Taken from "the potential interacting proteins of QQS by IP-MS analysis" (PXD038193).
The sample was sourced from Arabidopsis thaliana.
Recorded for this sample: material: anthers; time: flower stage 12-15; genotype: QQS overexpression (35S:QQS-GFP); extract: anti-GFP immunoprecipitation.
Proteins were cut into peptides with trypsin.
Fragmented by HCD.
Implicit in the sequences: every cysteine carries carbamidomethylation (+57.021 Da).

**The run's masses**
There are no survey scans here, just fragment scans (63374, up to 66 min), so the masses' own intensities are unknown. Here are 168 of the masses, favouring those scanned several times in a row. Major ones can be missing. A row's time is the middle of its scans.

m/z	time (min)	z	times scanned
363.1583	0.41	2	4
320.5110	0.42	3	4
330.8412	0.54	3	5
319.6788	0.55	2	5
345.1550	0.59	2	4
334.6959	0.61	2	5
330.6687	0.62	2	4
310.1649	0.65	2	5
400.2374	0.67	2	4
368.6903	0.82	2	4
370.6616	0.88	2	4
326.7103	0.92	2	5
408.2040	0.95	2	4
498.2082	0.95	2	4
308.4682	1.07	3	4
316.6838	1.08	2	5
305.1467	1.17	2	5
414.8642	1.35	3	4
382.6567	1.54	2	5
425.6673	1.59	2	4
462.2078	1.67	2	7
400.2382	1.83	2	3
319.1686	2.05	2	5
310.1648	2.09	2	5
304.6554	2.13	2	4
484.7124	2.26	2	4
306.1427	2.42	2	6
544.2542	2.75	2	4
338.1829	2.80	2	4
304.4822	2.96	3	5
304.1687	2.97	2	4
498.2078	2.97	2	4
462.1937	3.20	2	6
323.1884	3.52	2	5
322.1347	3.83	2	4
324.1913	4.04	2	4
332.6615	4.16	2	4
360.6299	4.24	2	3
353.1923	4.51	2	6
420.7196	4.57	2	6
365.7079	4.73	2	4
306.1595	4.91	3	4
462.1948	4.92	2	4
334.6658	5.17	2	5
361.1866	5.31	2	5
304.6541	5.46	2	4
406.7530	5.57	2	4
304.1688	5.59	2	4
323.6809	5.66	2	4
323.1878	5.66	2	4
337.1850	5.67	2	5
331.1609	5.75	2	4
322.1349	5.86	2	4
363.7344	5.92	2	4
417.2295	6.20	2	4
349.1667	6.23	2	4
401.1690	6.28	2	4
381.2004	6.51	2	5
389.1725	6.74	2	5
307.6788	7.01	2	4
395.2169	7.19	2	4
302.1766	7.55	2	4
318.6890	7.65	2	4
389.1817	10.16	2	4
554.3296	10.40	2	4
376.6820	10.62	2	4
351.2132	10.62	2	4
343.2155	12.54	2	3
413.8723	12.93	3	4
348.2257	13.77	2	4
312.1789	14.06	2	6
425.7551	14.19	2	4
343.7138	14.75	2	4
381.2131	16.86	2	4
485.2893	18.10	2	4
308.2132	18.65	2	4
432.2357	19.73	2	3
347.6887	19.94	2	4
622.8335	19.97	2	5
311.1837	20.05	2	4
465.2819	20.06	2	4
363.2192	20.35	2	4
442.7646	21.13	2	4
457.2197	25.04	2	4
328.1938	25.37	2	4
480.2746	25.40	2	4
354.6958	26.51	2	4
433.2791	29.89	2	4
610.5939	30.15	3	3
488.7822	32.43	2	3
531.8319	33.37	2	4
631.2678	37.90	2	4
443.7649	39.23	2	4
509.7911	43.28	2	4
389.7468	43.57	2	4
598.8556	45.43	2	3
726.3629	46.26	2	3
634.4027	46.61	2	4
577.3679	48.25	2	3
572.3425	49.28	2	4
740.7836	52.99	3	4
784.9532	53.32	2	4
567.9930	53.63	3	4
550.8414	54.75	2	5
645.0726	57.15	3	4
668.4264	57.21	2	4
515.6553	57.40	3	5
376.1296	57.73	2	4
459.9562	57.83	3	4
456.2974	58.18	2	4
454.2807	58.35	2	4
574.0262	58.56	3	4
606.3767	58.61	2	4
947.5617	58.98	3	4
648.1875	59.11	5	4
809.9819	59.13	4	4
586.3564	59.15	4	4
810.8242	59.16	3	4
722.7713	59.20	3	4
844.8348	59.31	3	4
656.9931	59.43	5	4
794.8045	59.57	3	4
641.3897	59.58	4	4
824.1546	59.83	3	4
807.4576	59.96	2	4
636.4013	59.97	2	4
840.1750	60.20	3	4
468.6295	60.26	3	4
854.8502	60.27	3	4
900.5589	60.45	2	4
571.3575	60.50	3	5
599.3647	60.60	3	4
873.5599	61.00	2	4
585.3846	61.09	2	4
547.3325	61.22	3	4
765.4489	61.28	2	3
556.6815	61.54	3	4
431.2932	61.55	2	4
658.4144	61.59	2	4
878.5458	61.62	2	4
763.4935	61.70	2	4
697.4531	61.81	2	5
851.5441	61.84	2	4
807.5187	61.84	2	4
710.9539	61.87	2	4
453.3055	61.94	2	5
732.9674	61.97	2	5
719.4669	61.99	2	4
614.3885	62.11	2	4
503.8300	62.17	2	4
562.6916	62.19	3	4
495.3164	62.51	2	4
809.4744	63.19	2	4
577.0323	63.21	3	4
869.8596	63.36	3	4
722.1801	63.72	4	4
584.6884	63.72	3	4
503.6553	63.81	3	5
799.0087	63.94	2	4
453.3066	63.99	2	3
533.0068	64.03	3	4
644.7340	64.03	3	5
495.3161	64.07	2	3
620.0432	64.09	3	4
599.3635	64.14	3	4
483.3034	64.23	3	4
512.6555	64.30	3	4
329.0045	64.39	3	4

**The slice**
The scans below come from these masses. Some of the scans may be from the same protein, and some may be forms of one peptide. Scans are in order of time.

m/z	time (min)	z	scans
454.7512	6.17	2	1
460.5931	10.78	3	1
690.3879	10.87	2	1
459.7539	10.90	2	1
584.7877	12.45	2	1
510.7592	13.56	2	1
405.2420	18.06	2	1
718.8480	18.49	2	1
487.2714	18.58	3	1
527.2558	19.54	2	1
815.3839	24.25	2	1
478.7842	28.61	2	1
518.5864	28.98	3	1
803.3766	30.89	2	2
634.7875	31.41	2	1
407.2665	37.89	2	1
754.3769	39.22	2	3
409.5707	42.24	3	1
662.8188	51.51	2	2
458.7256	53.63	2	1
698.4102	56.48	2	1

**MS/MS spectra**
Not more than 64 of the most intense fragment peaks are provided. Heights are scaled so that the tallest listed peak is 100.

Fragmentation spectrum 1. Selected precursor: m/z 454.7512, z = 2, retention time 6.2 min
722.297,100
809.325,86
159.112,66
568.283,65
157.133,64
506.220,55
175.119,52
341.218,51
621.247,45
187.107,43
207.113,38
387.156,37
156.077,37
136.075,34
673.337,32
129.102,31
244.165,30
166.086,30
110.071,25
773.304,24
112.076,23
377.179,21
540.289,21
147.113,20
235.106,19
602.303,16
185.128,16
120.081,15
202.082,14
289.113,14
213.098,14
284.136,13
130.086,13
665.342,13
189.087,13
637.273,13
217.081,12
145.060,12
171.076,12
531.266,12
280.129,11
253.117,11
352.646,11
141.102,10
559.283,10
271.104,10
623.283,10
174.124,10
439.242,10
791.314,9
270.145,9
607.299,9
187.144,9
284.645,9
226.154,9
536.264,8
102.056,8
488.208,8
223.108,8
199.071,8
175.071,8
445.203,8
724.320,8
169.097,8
Peptide: RGPQEPPK - probable, 90%
Ion assignments: 102.056: immonium E, 129.102: y1-H2O+, 130.086: y1-NH3+, 147.113: y1+, 226.154: y2-H2O+, 244.165: y2+, 284.645: b5++, 341.218: y3+, 439.242: b4+, 540.289: a5+, 568.283: b5+, 665.342: b6+

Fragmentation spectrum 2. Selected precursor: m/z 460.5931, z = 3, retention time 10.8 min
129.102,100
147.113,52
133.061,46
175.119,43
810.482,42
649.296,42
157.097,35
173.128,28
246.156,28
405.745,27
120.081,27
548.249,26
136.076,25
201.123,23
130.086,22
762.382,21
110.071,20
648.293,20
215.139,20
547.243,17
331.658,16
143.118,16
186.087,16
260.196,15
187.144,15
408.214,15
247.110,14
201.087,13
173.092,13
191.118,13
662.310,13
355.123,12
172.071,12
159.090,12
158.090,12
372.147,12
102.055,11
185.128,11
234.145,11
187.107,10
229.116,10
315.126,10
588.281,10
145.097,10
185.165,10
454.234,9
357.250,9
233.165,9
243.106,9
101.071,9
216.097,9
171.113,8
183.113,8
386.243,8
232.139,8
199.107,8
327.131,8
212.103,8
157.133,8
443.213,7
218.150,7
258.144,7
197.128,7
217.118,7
Peptide: VGNAEVPNNKPLK - probable, 90%
Ion assignments: 102.055: immonium E, 129.102: a2+, 130.086: y1-NH3+, 147.113: y1+, 157.097: b2+, 260.196: y2+, 357.250: y3+, 405.745: y7++, 810.482: y7+

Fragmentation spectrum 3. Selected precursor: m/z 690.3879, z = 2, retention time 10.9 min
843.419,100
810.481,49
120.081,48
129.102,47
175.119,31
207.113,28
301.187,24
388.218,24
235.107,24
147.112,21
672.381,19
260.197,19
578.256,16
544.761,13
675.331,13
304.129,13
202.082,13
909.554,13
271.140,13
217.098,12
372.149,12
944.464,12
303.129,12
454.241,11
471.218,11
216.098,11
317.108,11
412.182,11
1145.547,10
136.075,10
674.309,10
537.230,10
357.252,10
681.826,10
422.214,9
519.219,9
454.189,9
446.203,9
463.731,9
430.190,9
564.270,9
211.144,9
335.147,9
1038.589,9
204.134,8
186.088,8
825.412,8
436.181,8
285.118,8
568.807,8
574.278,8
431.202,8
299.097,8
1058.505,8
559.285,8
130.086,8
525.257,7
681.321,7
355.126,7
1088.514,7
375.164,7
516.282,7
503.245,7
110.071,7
Same neutral mass as scan 2, in a different charge state and at about the same time. Shared peaks include scan 2's y1+, y2+, y3+ and y7+.
Peptide: VGNAEVPNNKPLK - secure, 99%
Ion assignments: 129.102: a2+, 130.086: y1-NH3+, 147.112: y1+, 260.197: y2+, 271.140: b3+, 357.252: y3+, 372.149: int GNAE, 454.189: b5-NH3+, 454.241: int PNNK, 471.218: b5+, 810.481: y7+, 909.554: y8+, 1038.589: y9+
Another precursor seems to contribute: FSSNTPATADSPGK, 2+, precursor 690.33. Ions: 204.134: y2+, 235.107: b2+, 301.187: y3+, 388.218: y4+, 436.181: b4+, 503.245: y5+, 537.230: b5+, 574.278: y6+, 675.331: y7+, 843.419: y9+, 944.464: y10+, 1058.505: y11+, 1145.547: y12+

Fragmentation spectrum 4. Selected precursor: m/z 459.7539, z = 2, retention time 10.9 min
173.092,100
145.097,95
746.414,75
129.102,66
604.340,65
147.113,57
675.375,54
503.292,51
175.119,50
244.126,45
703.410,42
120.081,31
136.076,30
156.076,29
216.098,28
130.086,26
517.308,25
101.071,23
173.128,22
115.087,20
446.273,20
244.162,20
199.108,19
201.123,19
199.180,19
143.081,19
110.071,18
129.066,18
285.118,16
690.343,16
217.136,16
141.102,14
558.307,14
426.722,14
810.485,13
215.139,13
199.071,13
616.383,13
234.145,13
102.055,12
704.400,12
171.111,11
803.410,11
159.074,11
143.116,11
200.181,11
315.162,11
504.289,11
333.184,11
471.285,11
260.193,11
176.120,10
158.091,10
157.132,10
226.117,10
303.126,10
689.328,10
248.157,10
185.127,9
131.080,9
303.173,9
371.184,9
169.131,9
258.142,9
Peptide: TAAASALTGR - secure, 99%
Ion assignments: 145.097: a2+, 158.091: y1-NH3+, 173.092: b2+, 175.119: y1+, 176.120: y1+ M+1, 226.117: b3-H2O+, 244.126: b3+, 315.162: b4+, 333.184: y3+, 446.273: y4+, 517.308: y5+, 604.340: y6+, 675.375: y7+, 746.414: y8+

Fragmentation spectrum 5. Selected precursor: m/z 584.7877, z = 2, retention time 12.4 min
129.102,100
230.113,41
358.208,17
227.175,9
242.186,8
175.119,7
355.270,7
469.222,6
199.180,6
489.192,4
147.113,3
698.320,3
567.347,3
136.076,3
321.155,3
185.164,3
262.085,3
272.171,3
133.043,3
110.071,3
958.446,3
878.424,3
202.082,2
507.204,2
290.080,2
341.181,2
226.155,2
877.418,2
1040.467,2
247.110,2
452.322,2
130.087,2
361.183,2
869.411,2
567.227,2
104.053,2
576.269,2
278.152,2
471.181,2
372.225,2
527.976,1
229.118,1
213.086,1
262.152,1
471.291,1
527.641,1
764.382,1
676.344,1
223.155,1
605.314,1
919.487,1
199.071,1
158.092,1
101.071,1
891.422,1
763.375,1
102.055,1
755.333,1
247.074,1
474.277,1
Peptide: KGDIYNEAMK - probable, 90%
Ion assignments: 102.055: immonium E, 104.053: immonium M, 129.102: y1-H2O+, 130.087: y1-NH3+, 136.076: immonium Y, 147.113: y1+, 278.152: y2+, 576.269: precursor-NH3++, 755.333: y6+, 891.422: b8+, 1040.467: y9+
Another precursor seems to contribute: CENSAMLGER, 2+, precursor 583.75. Ions: 175.119: y1+, 290.080: b2+, 361.183: y3+, 676.344: y6+, 763.375: y7+, 877.418: y8+

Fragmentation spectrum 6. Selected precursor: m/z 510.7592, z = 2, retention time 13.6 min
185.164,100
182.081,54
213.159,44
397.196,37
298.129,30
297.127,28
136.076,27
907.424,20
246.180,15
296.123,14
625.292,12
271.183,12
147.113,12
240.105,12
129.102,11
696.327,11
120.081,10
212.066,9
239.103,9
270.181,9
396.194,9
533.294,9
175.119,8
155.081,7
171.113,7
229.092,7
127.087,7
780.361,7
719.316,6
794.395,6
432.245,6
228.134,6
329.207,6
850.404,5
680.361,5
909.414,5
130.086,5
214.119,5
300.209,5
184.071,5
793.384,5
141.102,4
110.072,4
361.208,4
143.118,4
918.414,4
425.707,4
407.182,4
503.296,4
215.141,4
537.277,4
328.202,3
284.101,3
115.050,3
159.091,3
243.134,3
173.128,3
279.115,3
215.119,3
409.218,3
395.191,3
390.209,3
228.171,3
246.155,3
Peptide: LGGPADTYAR - secure, 99%
Ion assignments: 136.076: immonium Y, 143.118: a2+, 171.113: b2+, 175.119: y1+, 228.134: b3+, 246.155: y2+, 397.196: y7++, 409.218: y3+, 425.707: y8++, 625.292: y5+, 696.327: y6+, 793.384: y7+, 850.404: y8+, 907.424: y9+

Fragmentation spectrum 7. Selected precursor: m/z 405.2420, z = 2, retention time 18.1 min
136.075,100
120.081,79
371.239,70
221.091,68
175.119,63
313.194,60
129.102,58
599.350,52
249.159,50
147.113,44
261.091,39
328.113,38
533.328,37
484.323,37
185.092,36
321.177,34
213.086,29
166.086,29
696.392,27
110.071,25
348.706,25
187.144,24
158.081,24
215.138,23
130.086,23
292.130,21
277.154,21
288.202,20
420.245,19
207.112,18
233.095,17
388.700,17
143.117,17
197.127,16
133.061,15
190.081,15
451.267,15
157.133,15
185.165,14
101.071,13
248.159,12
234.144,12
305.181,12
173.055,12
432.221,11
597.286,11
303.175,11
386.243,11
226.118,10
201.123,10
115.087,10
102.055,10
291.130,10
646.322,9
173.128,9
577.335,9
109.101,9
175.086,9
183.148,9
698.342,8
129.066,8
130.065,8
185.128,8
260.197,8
Peptide: IYLVSSK - probable, 90%; LYLVSSK - outside chance, 5%
The sequence fits with Ile and with Leu.
Ion assignments (top candidate): 129.102: y1-H2O+, 130.086: y1-NH3+, 136.075: immonium Y, 147.113: y1+, 234.144: y2+, 249.159: a2+, 277.154: b2+, 321.177: y3+, 420.245: y4+, 533.328: y5+, 696.392: y6+

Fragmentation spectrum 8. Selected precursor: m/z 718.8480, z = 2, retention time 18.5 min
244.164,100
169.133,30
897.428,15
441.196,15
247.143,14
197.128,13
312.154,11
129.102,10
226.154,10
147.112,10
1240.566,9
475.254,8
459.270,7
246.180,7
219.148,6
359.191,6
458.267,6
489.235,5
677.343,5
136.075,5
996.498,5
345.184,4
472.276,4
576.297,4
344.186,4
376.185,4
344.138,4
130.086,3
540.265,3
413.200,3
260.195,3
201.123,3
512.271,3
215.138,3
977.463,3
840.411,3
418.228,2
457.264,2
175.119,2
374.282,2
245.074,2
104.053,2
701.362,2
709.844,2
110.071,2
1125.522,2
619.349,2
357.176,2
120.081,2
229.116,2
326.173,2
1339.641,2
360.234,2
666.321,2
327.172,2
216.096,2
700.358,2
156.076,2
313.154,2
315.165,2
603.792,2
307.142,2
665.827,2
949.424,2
Peptide: PVDEVGYTGTGDVK - secure, 99%
Ion assignments: 129.102: y1-H2O+, 130.086: y1-NH3+, 136.075: immonium Y, 147.112: y1+, 169.133: a2+, 197.128: b2+, 216.096: int GTG, 246.180: y2+, 312.154: b3+, 413.200: a4+, 418.228: y4+, 441.196: b4+, 512.271: a5+, 540.265: b5+, 576.297: y6+, 677.343: y7+, 709.844: precursor-H2O++, 840.411: y8+, 897.428: y9+, 996.498: y10+, 1240.566: y12+, 1339.641: y13+

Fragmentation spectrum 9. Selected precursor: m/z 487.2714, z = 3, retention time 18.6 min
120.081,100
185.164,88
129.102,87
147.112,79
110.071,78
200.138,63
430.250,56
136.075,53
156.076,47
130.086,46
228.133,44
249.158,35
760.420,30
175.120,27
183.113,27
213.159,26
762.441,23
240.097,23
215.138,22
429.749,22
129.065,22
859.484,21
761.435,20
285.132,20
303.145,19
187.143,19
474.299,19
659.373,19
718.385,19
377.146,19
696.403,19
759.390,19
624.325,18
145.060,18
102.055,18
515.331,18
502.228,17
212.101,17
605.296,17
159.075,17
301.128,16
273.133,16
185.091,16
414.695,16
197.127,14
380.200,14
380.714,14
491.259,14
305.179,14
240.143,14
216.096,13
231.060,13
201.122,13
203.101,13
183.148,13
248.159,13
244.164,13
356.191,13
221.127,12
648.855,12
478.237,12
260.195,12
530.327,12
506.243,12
Peptide: LVTTADENKDLIK - favoured, 70%
Ion assignments: 102.055: immonium E, 129.102: y1-H2O+, 130.086: y1-NH3+, 147.112: y1+, 185.164: a2+, 187.143: y3++, 213.159: b2+, 260.195: y2+, 430.250: y7++, 478.237: b9-NH3++, 624.325: y11++, 859.484: y7+

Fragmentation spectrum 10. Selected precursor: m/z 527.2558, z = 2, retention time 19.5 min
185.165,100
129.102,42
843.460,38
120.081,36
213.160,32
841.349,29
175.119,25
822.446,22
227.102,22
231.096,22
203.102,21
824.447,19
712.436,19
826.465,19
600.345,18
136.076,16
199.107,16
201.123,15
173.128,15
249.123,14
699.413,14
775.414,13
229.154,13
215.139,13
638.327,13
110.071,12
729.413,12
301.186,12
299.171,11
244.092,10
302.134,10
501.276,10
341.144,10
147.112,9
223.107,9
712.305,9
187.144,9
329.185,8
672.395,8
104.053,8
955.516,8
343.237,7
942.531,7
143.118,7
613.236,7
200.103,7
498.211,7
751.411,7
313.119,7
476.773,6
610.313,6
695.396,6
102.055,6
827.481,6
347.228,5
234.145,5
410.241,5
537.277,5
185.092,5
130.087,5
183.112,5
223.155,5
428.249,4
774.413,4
Peptide: LVEVDCYR - secure, 99%
Ion assignments: 102.055: immonium E, 136.076: immonium Y, 175.119: y1+, 185.165: a2+, 213.160: b2+, 498.211: y3+, 613.236: y4+, 712.305: y5+, 841.349: y6+
Another precursor seems to contribute: TEALTQSFR, 2+, precursor 526.77. Ions: 231.096: b2+, 302.134: b3+, 537.277: y4+, 638.327: y5+, 751.411: y6+, 822.446: y7+

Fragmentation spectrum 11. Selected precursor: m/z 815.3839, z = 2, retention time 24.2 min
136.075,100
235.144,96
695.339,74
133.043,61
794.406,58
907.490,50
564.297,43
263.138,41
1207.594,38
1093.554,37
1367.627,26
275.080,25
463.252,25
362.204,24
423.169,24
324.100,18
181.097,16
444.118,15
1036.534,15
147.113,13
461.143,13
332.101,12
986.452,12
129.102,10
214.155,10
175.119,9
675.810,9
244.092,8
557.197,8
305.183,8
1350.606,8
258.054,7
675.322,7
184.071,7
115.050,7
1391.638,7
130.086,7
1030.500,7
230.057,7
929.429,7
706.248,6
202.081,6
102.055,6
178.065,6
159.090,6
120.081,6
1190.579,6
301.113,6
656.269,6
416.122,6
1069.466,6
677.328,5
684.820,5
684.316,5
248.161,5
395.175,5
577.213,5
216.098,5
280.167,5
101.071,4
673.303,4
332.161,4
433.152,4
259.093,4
Peptide: VYCNGELVMTTGGTK - secure, 99%
Ion assignments: 102.055: immonium E, 115.050: int GG, 129.102: y1-H2O+, 130.086: y1-NH3+, 133.043: immonium C(cam), 136.075: immonium Y, 147.113: y1+, 216.098: int TGG, 235.144: a2+, 248.161: y2+, 263.138: b2+, 275.080: int CN, 301.113: int NGE, 305.183: y3+, 324.100: int YC, 332.101: int CNG, 332.161: int VMT, 362.204: y4+, 395.175: a3+, 423.169: b3+, 461.143: int CNGE, 463.252: y5+, 564.297: y6+, 675.810: y13-NH3++, 677.328: y7-H2O+, 684.316: y13++, 684.820: y13++ M+1, 695.339: y7+, 706.248: b6-NH3+, 794.406: y8+, 907.490: y9+, 1036.534: y10+, 1093.554: y11+, 1190.579: y12-NH3+, 1207.594: y12+, 1350.606: y13-NH3+, 1367.627: y13+

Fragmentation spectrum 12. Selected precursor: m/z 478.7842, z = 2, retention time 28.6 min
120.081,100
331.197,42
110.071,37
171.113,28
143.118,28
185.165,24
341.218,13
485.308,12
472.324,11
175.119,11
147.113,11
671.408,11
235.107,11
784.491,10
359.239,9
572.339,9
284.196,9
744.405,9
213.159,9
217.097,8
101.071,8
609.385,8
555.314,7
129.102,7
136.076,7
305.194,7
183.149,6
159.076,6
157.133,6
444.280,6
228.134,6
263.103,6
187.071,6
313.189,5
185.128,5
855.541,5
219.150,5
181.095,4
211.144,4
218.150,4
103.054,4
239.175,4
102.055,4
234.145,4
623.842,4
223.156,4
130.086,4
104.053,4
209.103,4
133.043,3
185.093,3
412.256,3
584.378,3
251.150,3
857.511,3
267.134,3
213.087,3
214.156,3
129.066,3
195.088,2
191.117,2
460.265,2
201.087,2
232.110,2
Peptide: VLCVPLGAK - probable, 90%
Ion assignments: 129.102: y1-H2O+, 130.086: y1-NH3+, 133.043: immonium C(cam), 147.113: y1+, 185.165: a2+, 213.159: b2+, 218.150: y2+, 485.308: y5+, 584.378: y6+, 744.405: y7+

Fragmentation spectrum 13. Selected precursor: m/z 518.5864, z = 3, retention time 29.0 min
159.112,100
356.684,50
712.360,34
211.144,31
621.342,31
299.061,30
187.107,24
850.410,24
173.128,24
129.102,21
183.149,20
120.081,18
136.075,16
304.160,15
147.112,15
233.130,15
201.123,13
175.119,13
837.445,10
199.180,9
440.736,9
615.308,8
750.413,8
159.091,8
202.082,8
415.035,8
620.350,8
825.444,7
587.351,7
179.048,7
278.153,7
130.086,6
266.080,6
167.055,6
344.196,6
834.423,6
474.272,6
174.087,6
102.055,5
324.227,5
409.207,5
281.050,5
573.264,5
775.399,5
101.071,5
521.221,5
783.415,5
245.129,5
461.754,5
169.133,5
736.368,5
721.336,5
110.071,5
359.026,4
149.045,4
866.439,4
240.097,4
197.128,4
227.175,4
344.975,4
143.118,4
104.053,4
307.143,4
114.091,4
Peptide: ISTEQEWEEFKK - probable, 90%
Ion assignments: 101.071: immonium Q, 102.055: immonium E, 120.081: immonium F, 129.102: y1-H2O+, 130.086: y1-NH3+, 147.112: y1+, 159.091: immonium W, 173.128: a2+, 201.123: b2+, 866.439: y6+

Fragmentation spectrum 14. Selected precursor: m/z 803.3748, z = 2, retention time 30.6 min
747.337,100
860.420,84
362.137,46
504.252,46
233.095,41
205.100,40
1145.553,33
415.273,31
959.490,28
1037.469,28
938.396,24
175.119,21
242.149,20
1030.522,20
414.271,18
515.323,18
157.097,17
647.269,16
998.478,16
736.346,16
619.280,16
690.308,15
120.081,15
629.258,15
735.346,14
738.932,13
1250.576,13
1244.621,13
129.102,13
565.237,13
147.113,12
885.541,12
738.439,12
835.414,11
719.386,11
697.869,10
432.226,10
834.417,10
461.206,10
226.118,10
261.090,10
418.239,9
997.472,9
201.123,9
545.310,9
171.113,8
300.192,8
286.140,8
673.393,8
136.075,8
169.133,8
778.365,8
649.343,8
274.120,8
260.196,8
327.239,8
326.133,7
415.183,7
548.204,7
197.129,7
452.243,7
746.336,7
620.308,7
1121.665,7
Peptide: TMEVDAVIGADGANSR - probable, 90%
Ion assignments: 171.113: int AV, 175.119: y1+, 205.100: a2+, 233.095: b2+, 242.149: int IGA, 261.090: int ME, 286.140: int VDA, 362.137: b3+, 415.183: int EVDA, 461.206: b4+, 504.252: y5+, 619.280: y6+, 629.258: b6-H2O+, 647.269: b6+, 746.336: b7+, 747.337: y8+, 860.420: y9+, 959.490: y10+, 1030.522: y11+, 1145.553: y12+, 1244.621: y13+
Another precursor seems to contribute: FGSDAQYVAVGSMDR, 2+, precursor 801.86. Ions: 565.237: y5+, 735.346: y7+, 834.417: y8+, 997.472: y9+

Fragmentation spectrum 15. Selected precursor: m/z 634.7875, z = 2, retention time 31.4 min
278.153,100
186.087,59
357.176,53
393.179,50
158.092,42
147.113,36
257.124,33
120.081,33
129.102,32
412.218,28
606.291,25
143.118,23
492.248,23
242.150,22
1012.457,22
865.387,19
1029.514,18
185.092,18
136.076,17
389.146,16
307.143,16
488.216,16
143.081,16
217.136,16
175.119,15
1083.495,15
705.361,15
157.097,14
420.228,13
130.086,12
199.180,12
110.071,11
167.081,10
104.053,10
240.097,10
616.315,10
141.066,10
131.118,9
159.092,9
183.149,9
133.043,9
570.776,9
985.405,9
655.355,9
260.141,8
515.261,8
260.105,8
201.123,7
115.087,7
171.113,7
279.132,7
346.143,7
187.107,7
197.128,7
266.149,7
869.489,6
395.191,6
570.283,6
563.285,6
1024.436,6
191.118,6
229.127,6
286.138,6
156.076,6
Peptide: NAAFCVGELCK - probable, 90%
Ion assignments: 120.081: immonium F, 129.102: y1-H2O+, 130.086: y1-NH3+, 133.043: immonium C(cam), 147.113: y1+, 158.092: a2+, 186.087: b2+, 229.127: a3+, 240.097: b3-NH3+, 257.124: b3+, 286.138: int VGE, 307.143: y2+, 420.228: y3+, 606.291: y5+, 705.361: y6+, 865.387: y7+, 1012.457: y8+, 1083.495: y9+

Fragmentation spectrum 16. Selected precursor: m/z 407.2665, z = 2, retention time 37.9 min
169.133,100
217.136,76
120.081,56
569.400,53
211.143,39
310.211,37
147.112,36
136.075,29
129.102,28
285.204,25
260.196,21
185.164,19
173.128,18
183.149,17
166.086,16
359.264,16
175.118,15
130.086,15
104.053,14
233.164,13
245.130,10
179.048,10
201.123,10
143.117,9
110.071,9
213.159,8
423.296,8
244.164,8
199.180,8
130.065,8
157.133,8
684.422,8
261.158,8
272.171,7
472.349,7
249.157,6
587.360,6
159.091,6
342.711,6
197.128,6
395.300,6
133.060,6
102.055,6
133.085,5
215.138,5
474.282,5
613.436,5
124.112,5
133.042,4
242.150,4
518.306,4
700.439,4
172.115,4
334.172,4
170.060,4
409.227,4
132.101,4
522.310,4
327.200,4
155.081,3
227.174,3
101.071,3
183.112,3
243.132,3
Peptide: LMPLVLK - secure, 99%
Ion assignments: 104.053: immonium M, 129.102: y1-H2O+, 130.086: y1-NH3+, 147.112: y1+, 217.136: a2+, 245.130: b2+, 260.196: y2+, 285.204: y5++, 310.211: int PLV, 359.264: y3+, 423.296: int PLVL, 472.349: y4+, 569.400: y5+, 700.439: y6+

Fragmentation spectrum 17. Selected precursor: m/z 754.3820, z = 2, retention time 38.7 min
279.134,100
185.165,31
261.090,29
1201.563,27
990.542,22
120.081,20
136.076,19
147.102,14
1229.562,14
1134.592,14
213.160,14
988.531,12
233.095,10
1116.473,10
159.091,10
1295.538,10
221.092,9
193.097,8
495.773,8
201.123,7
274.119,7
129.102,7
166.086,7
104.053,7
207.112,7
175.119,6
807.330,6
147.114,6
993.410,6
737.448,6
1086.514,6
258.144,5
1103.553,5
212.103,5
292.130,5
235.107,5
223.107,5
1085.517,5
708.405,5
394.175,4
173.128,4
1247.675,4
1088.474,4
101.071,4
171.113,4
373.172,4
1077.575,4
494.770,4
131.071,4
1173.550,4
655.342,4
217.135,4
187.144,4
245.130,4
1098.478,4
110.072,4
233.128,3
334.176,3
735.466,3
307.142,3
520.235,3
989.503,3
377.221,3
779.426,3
Peptide: MEIGSPNAGLLYSR - secure, 99%
Ion assignments: 104.053: immonium M, 136.076: immonium Y, 175.119: y1+, 233.095: a2+, 258.144: int IGS, 261.090: b2+, 495.773: y9++, 708.405: y6+, 990.542: y9+, 1077.575: y10+, 1134.592: y11+, 1247.675: y12+

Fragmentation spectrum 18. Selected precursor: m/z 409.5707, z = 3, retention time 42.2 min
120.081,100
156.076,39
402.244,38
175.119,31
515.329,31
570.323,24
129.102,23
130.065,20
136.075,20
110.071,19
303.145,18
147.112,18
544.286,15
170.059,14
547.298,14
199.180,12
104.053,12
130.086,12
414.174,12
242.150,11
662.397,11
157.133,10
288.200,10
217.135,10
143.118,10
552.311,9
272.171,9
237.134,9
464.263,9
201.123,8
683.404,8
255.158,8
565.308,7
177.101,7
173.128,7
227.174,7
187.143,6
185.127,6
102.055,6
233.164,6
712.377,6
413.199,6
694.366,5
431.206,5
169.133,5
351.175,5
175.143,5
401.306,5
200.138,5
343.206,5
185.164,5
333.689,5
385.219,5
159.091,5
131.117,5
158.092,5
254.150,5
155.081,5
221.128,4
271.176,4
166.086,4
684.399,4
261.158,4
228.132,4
Peptide: VHGGLTFLNLR - secure, 99%
Ion assignments: 110.071: immonium H, 120.081: immonium F, 158.092: y1-NH3+, 175.119: y1+, 200.138: int LN-CO, 228.132: int LN, 233.164: int FL-CO, 237.134: b2+, 261.158: int FL, 271.176: y2-NH3+, 288.200: y2+, 351.175: b4+, 385.219: y3-NH3+, 402.244: y3+, 464.263: b5+, 515.329: y4+, 547.298: b6-H2O+, 565.308: b6+, 662.397: y5+, 694.366: b7-H2O+, 712.377: b7+

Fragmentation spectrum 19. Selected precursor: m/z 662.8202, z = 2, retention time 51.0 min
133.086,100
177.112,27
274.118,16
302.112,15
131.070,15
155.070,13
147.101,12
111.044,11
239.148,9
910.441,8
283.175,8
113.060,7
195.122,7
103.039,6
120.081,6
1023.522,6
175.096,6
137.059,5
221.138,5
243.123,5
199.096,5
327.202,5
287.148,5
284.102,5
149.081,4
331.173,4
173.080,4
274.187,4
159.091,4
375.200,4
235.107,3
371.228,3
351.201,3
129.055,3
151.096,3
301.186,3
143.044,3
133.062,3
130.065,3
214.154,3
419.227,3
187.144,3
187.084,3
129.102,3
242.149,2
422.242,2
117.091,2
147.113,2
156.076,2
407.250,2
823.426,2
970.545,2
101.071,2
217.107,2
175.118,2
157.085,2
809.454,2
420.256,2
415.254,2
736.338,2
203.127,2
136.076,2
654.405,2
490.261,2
Peptide: DWLSTNWAGFK - secure, 99%
Ion assignments: 120.081: immonium F, 129.102: y1-H2O+, 147.113: y1+, 159.091: immonium W, 274.118: a2+, 284.102: b2-H2O+, 302.112: b2+, 351.201: y3+, 422.242: y4+, 910.441: y8+, 1023.522: y9+

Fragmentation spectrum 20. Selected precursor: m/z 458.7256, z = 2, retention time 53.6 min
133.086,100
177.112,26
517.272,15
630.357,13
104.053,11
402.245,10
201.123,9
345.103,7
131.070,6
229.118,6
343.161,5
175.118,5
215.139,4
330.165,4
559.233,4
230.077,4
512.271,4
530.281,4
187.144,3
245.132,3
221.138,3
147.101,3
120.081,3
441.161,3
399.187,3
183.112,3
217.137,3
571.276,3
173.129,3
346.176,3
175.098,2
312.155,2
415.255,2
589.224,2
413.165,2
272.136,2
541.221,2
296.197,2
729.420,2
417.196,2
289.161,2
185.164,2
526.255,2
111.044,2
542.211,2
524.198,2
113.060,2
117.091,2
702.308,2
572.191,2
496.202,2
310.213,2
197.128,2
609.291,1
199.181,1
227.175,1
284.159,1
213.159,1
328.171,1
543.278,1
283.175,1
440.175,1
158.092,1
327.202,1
Peptide: not identified
Some peaks fit a peptide that may have been co-isolated: LSLTDIVIDINR, 3+, precursor 457.93. Ions: 175.118: y1+, 201.123: b2+, 289.161: y2+, 402.245: y3+, 415.255: b4+, 517.272: y4+, 530.281: b5+, 630.357: y5+, 729.420: y6+

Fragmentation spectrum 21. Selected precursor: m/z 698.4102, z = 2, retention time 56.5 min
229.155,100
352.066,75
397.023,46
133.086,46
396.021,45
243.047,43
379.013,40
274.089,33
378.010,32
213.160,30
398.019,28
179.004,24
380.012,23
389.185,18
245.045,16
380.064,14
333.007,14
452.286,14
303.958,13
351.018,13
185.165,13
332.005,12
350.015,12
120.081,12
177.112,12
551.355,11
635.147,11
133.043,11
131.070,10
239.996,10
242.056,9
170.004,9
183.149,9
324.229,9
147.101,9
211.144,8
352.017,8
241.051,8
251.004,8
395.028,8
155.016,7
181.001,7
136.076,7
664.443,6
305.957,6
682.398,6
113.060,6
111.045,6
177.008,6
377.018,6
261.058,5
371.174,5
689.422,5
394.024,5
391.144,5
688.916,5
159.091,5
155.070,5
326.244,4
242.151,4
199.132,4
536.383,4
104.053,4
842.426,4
Peptide: LVIPILQVMCPL - favoured, 75%
Ion assignments: 104.053: immonium M, 133.043: immonium C(cam), 185.165: a2+, 211.144: y2-H2O+, 213.160: b2+, 229.155: y2+, 326.244: b3+, 371.174: y3-H2O+, 389.185: y3+, 536.383: b5+

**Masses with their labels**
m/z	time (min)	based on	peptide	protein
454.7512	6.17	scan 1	RGPQEPPK	PSAH1 (or a close relative)
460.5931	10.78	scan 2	VGNAEVPNNKPLK	RPS13
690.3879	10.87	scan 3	VGNAEVPNNKPLK	RPS13
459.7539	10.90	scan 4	TAAASALTGR	IIL1
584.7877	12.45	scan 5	KGDIYNEAMK	At4g33760
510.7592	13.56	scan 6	LGGPADTYAR	IIL1
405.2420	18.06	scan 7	IYLVSSK	HAG2
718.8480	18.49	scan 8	PVDEVGYTGTGDVK	2-oxoglutarate dehydrogenase, mitochondrial (F4IWV2)
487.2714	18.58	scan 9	LVTTADENKDLIK (uncertain)	At4g33760, if the peptide is right
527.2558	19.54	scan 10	LVEVDCYR	RPS13
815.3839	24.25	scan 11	VYCNGELVMTTGGTK	RPL31
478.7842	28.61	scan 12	VLCVPLGAK	At4g33760
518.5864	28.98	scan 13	ISTEQEWEEFKK	At4g01897 (Q8LC12)
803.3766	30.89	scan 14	TMEVDAVIGADGANSR	CHLP
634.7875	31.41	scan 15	NAAFCVGELCK	IMB4
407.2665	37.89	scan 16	LMPLVLK	IMB4
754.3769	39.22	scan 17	MEIGSPNAGLLYSR	HAG2
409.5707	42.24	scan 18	VHGGLTFLNLR	At4g33760
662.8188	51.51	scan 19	DWLSTNWAGFK	2-oxoglutarate dehydrogenase, mitochondrial (F4IWV2)
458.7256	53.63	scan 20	no label	-
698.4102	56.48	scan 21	LVIPILQVMCPL (uncertain)	IMB4, if the peptide is right

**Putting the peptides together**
- Scans 2, 3 and 10: 2 peptides of Small ribosomal subunit protein uS13m (RPS13, Q9CA19). These scans cover residues 34-46 and 109-116 of its 154 residues.
- Scans 4 and 6: 2 peptides of 3-isopropylmalate dehydratase large subunit, chloroplastic (IIL1, Q94AR8). These scans cover residues 449-458 and 491-500 of its 509 residues.
- Scans 5, 12 and 18: 3 peptides of Aspartate--tRNA ligase, chloroplastic/mitochondrial (At4g33760, F4JJT9). These scans cover residues 102-112, 402-410 and 419-428 of its 664 residues. Scan 9 may belong here too.
- Scans 7 and 17: 2 peptides of Histone acetyltransferase type B catalytic subunit (HAG2, Q9FJT8). These scans cover residues 38-44 and 172-185 of its 467 residues.
- Scans 8 and 19: 2 peptides of 2-oxoglutarate dehydrogenase, mitochondrial (At3g55410, F4IWV2). These scans cover residues 324-337 and 570-580 of its 1017 residues.
- Scans 15 and 16: 2 peptides of ARM repeat superfamily protein (IMB4, Q8W498). These scans cover residues 866-872 and 884-894 of its 1048 residues. Scan 21 may belong here too.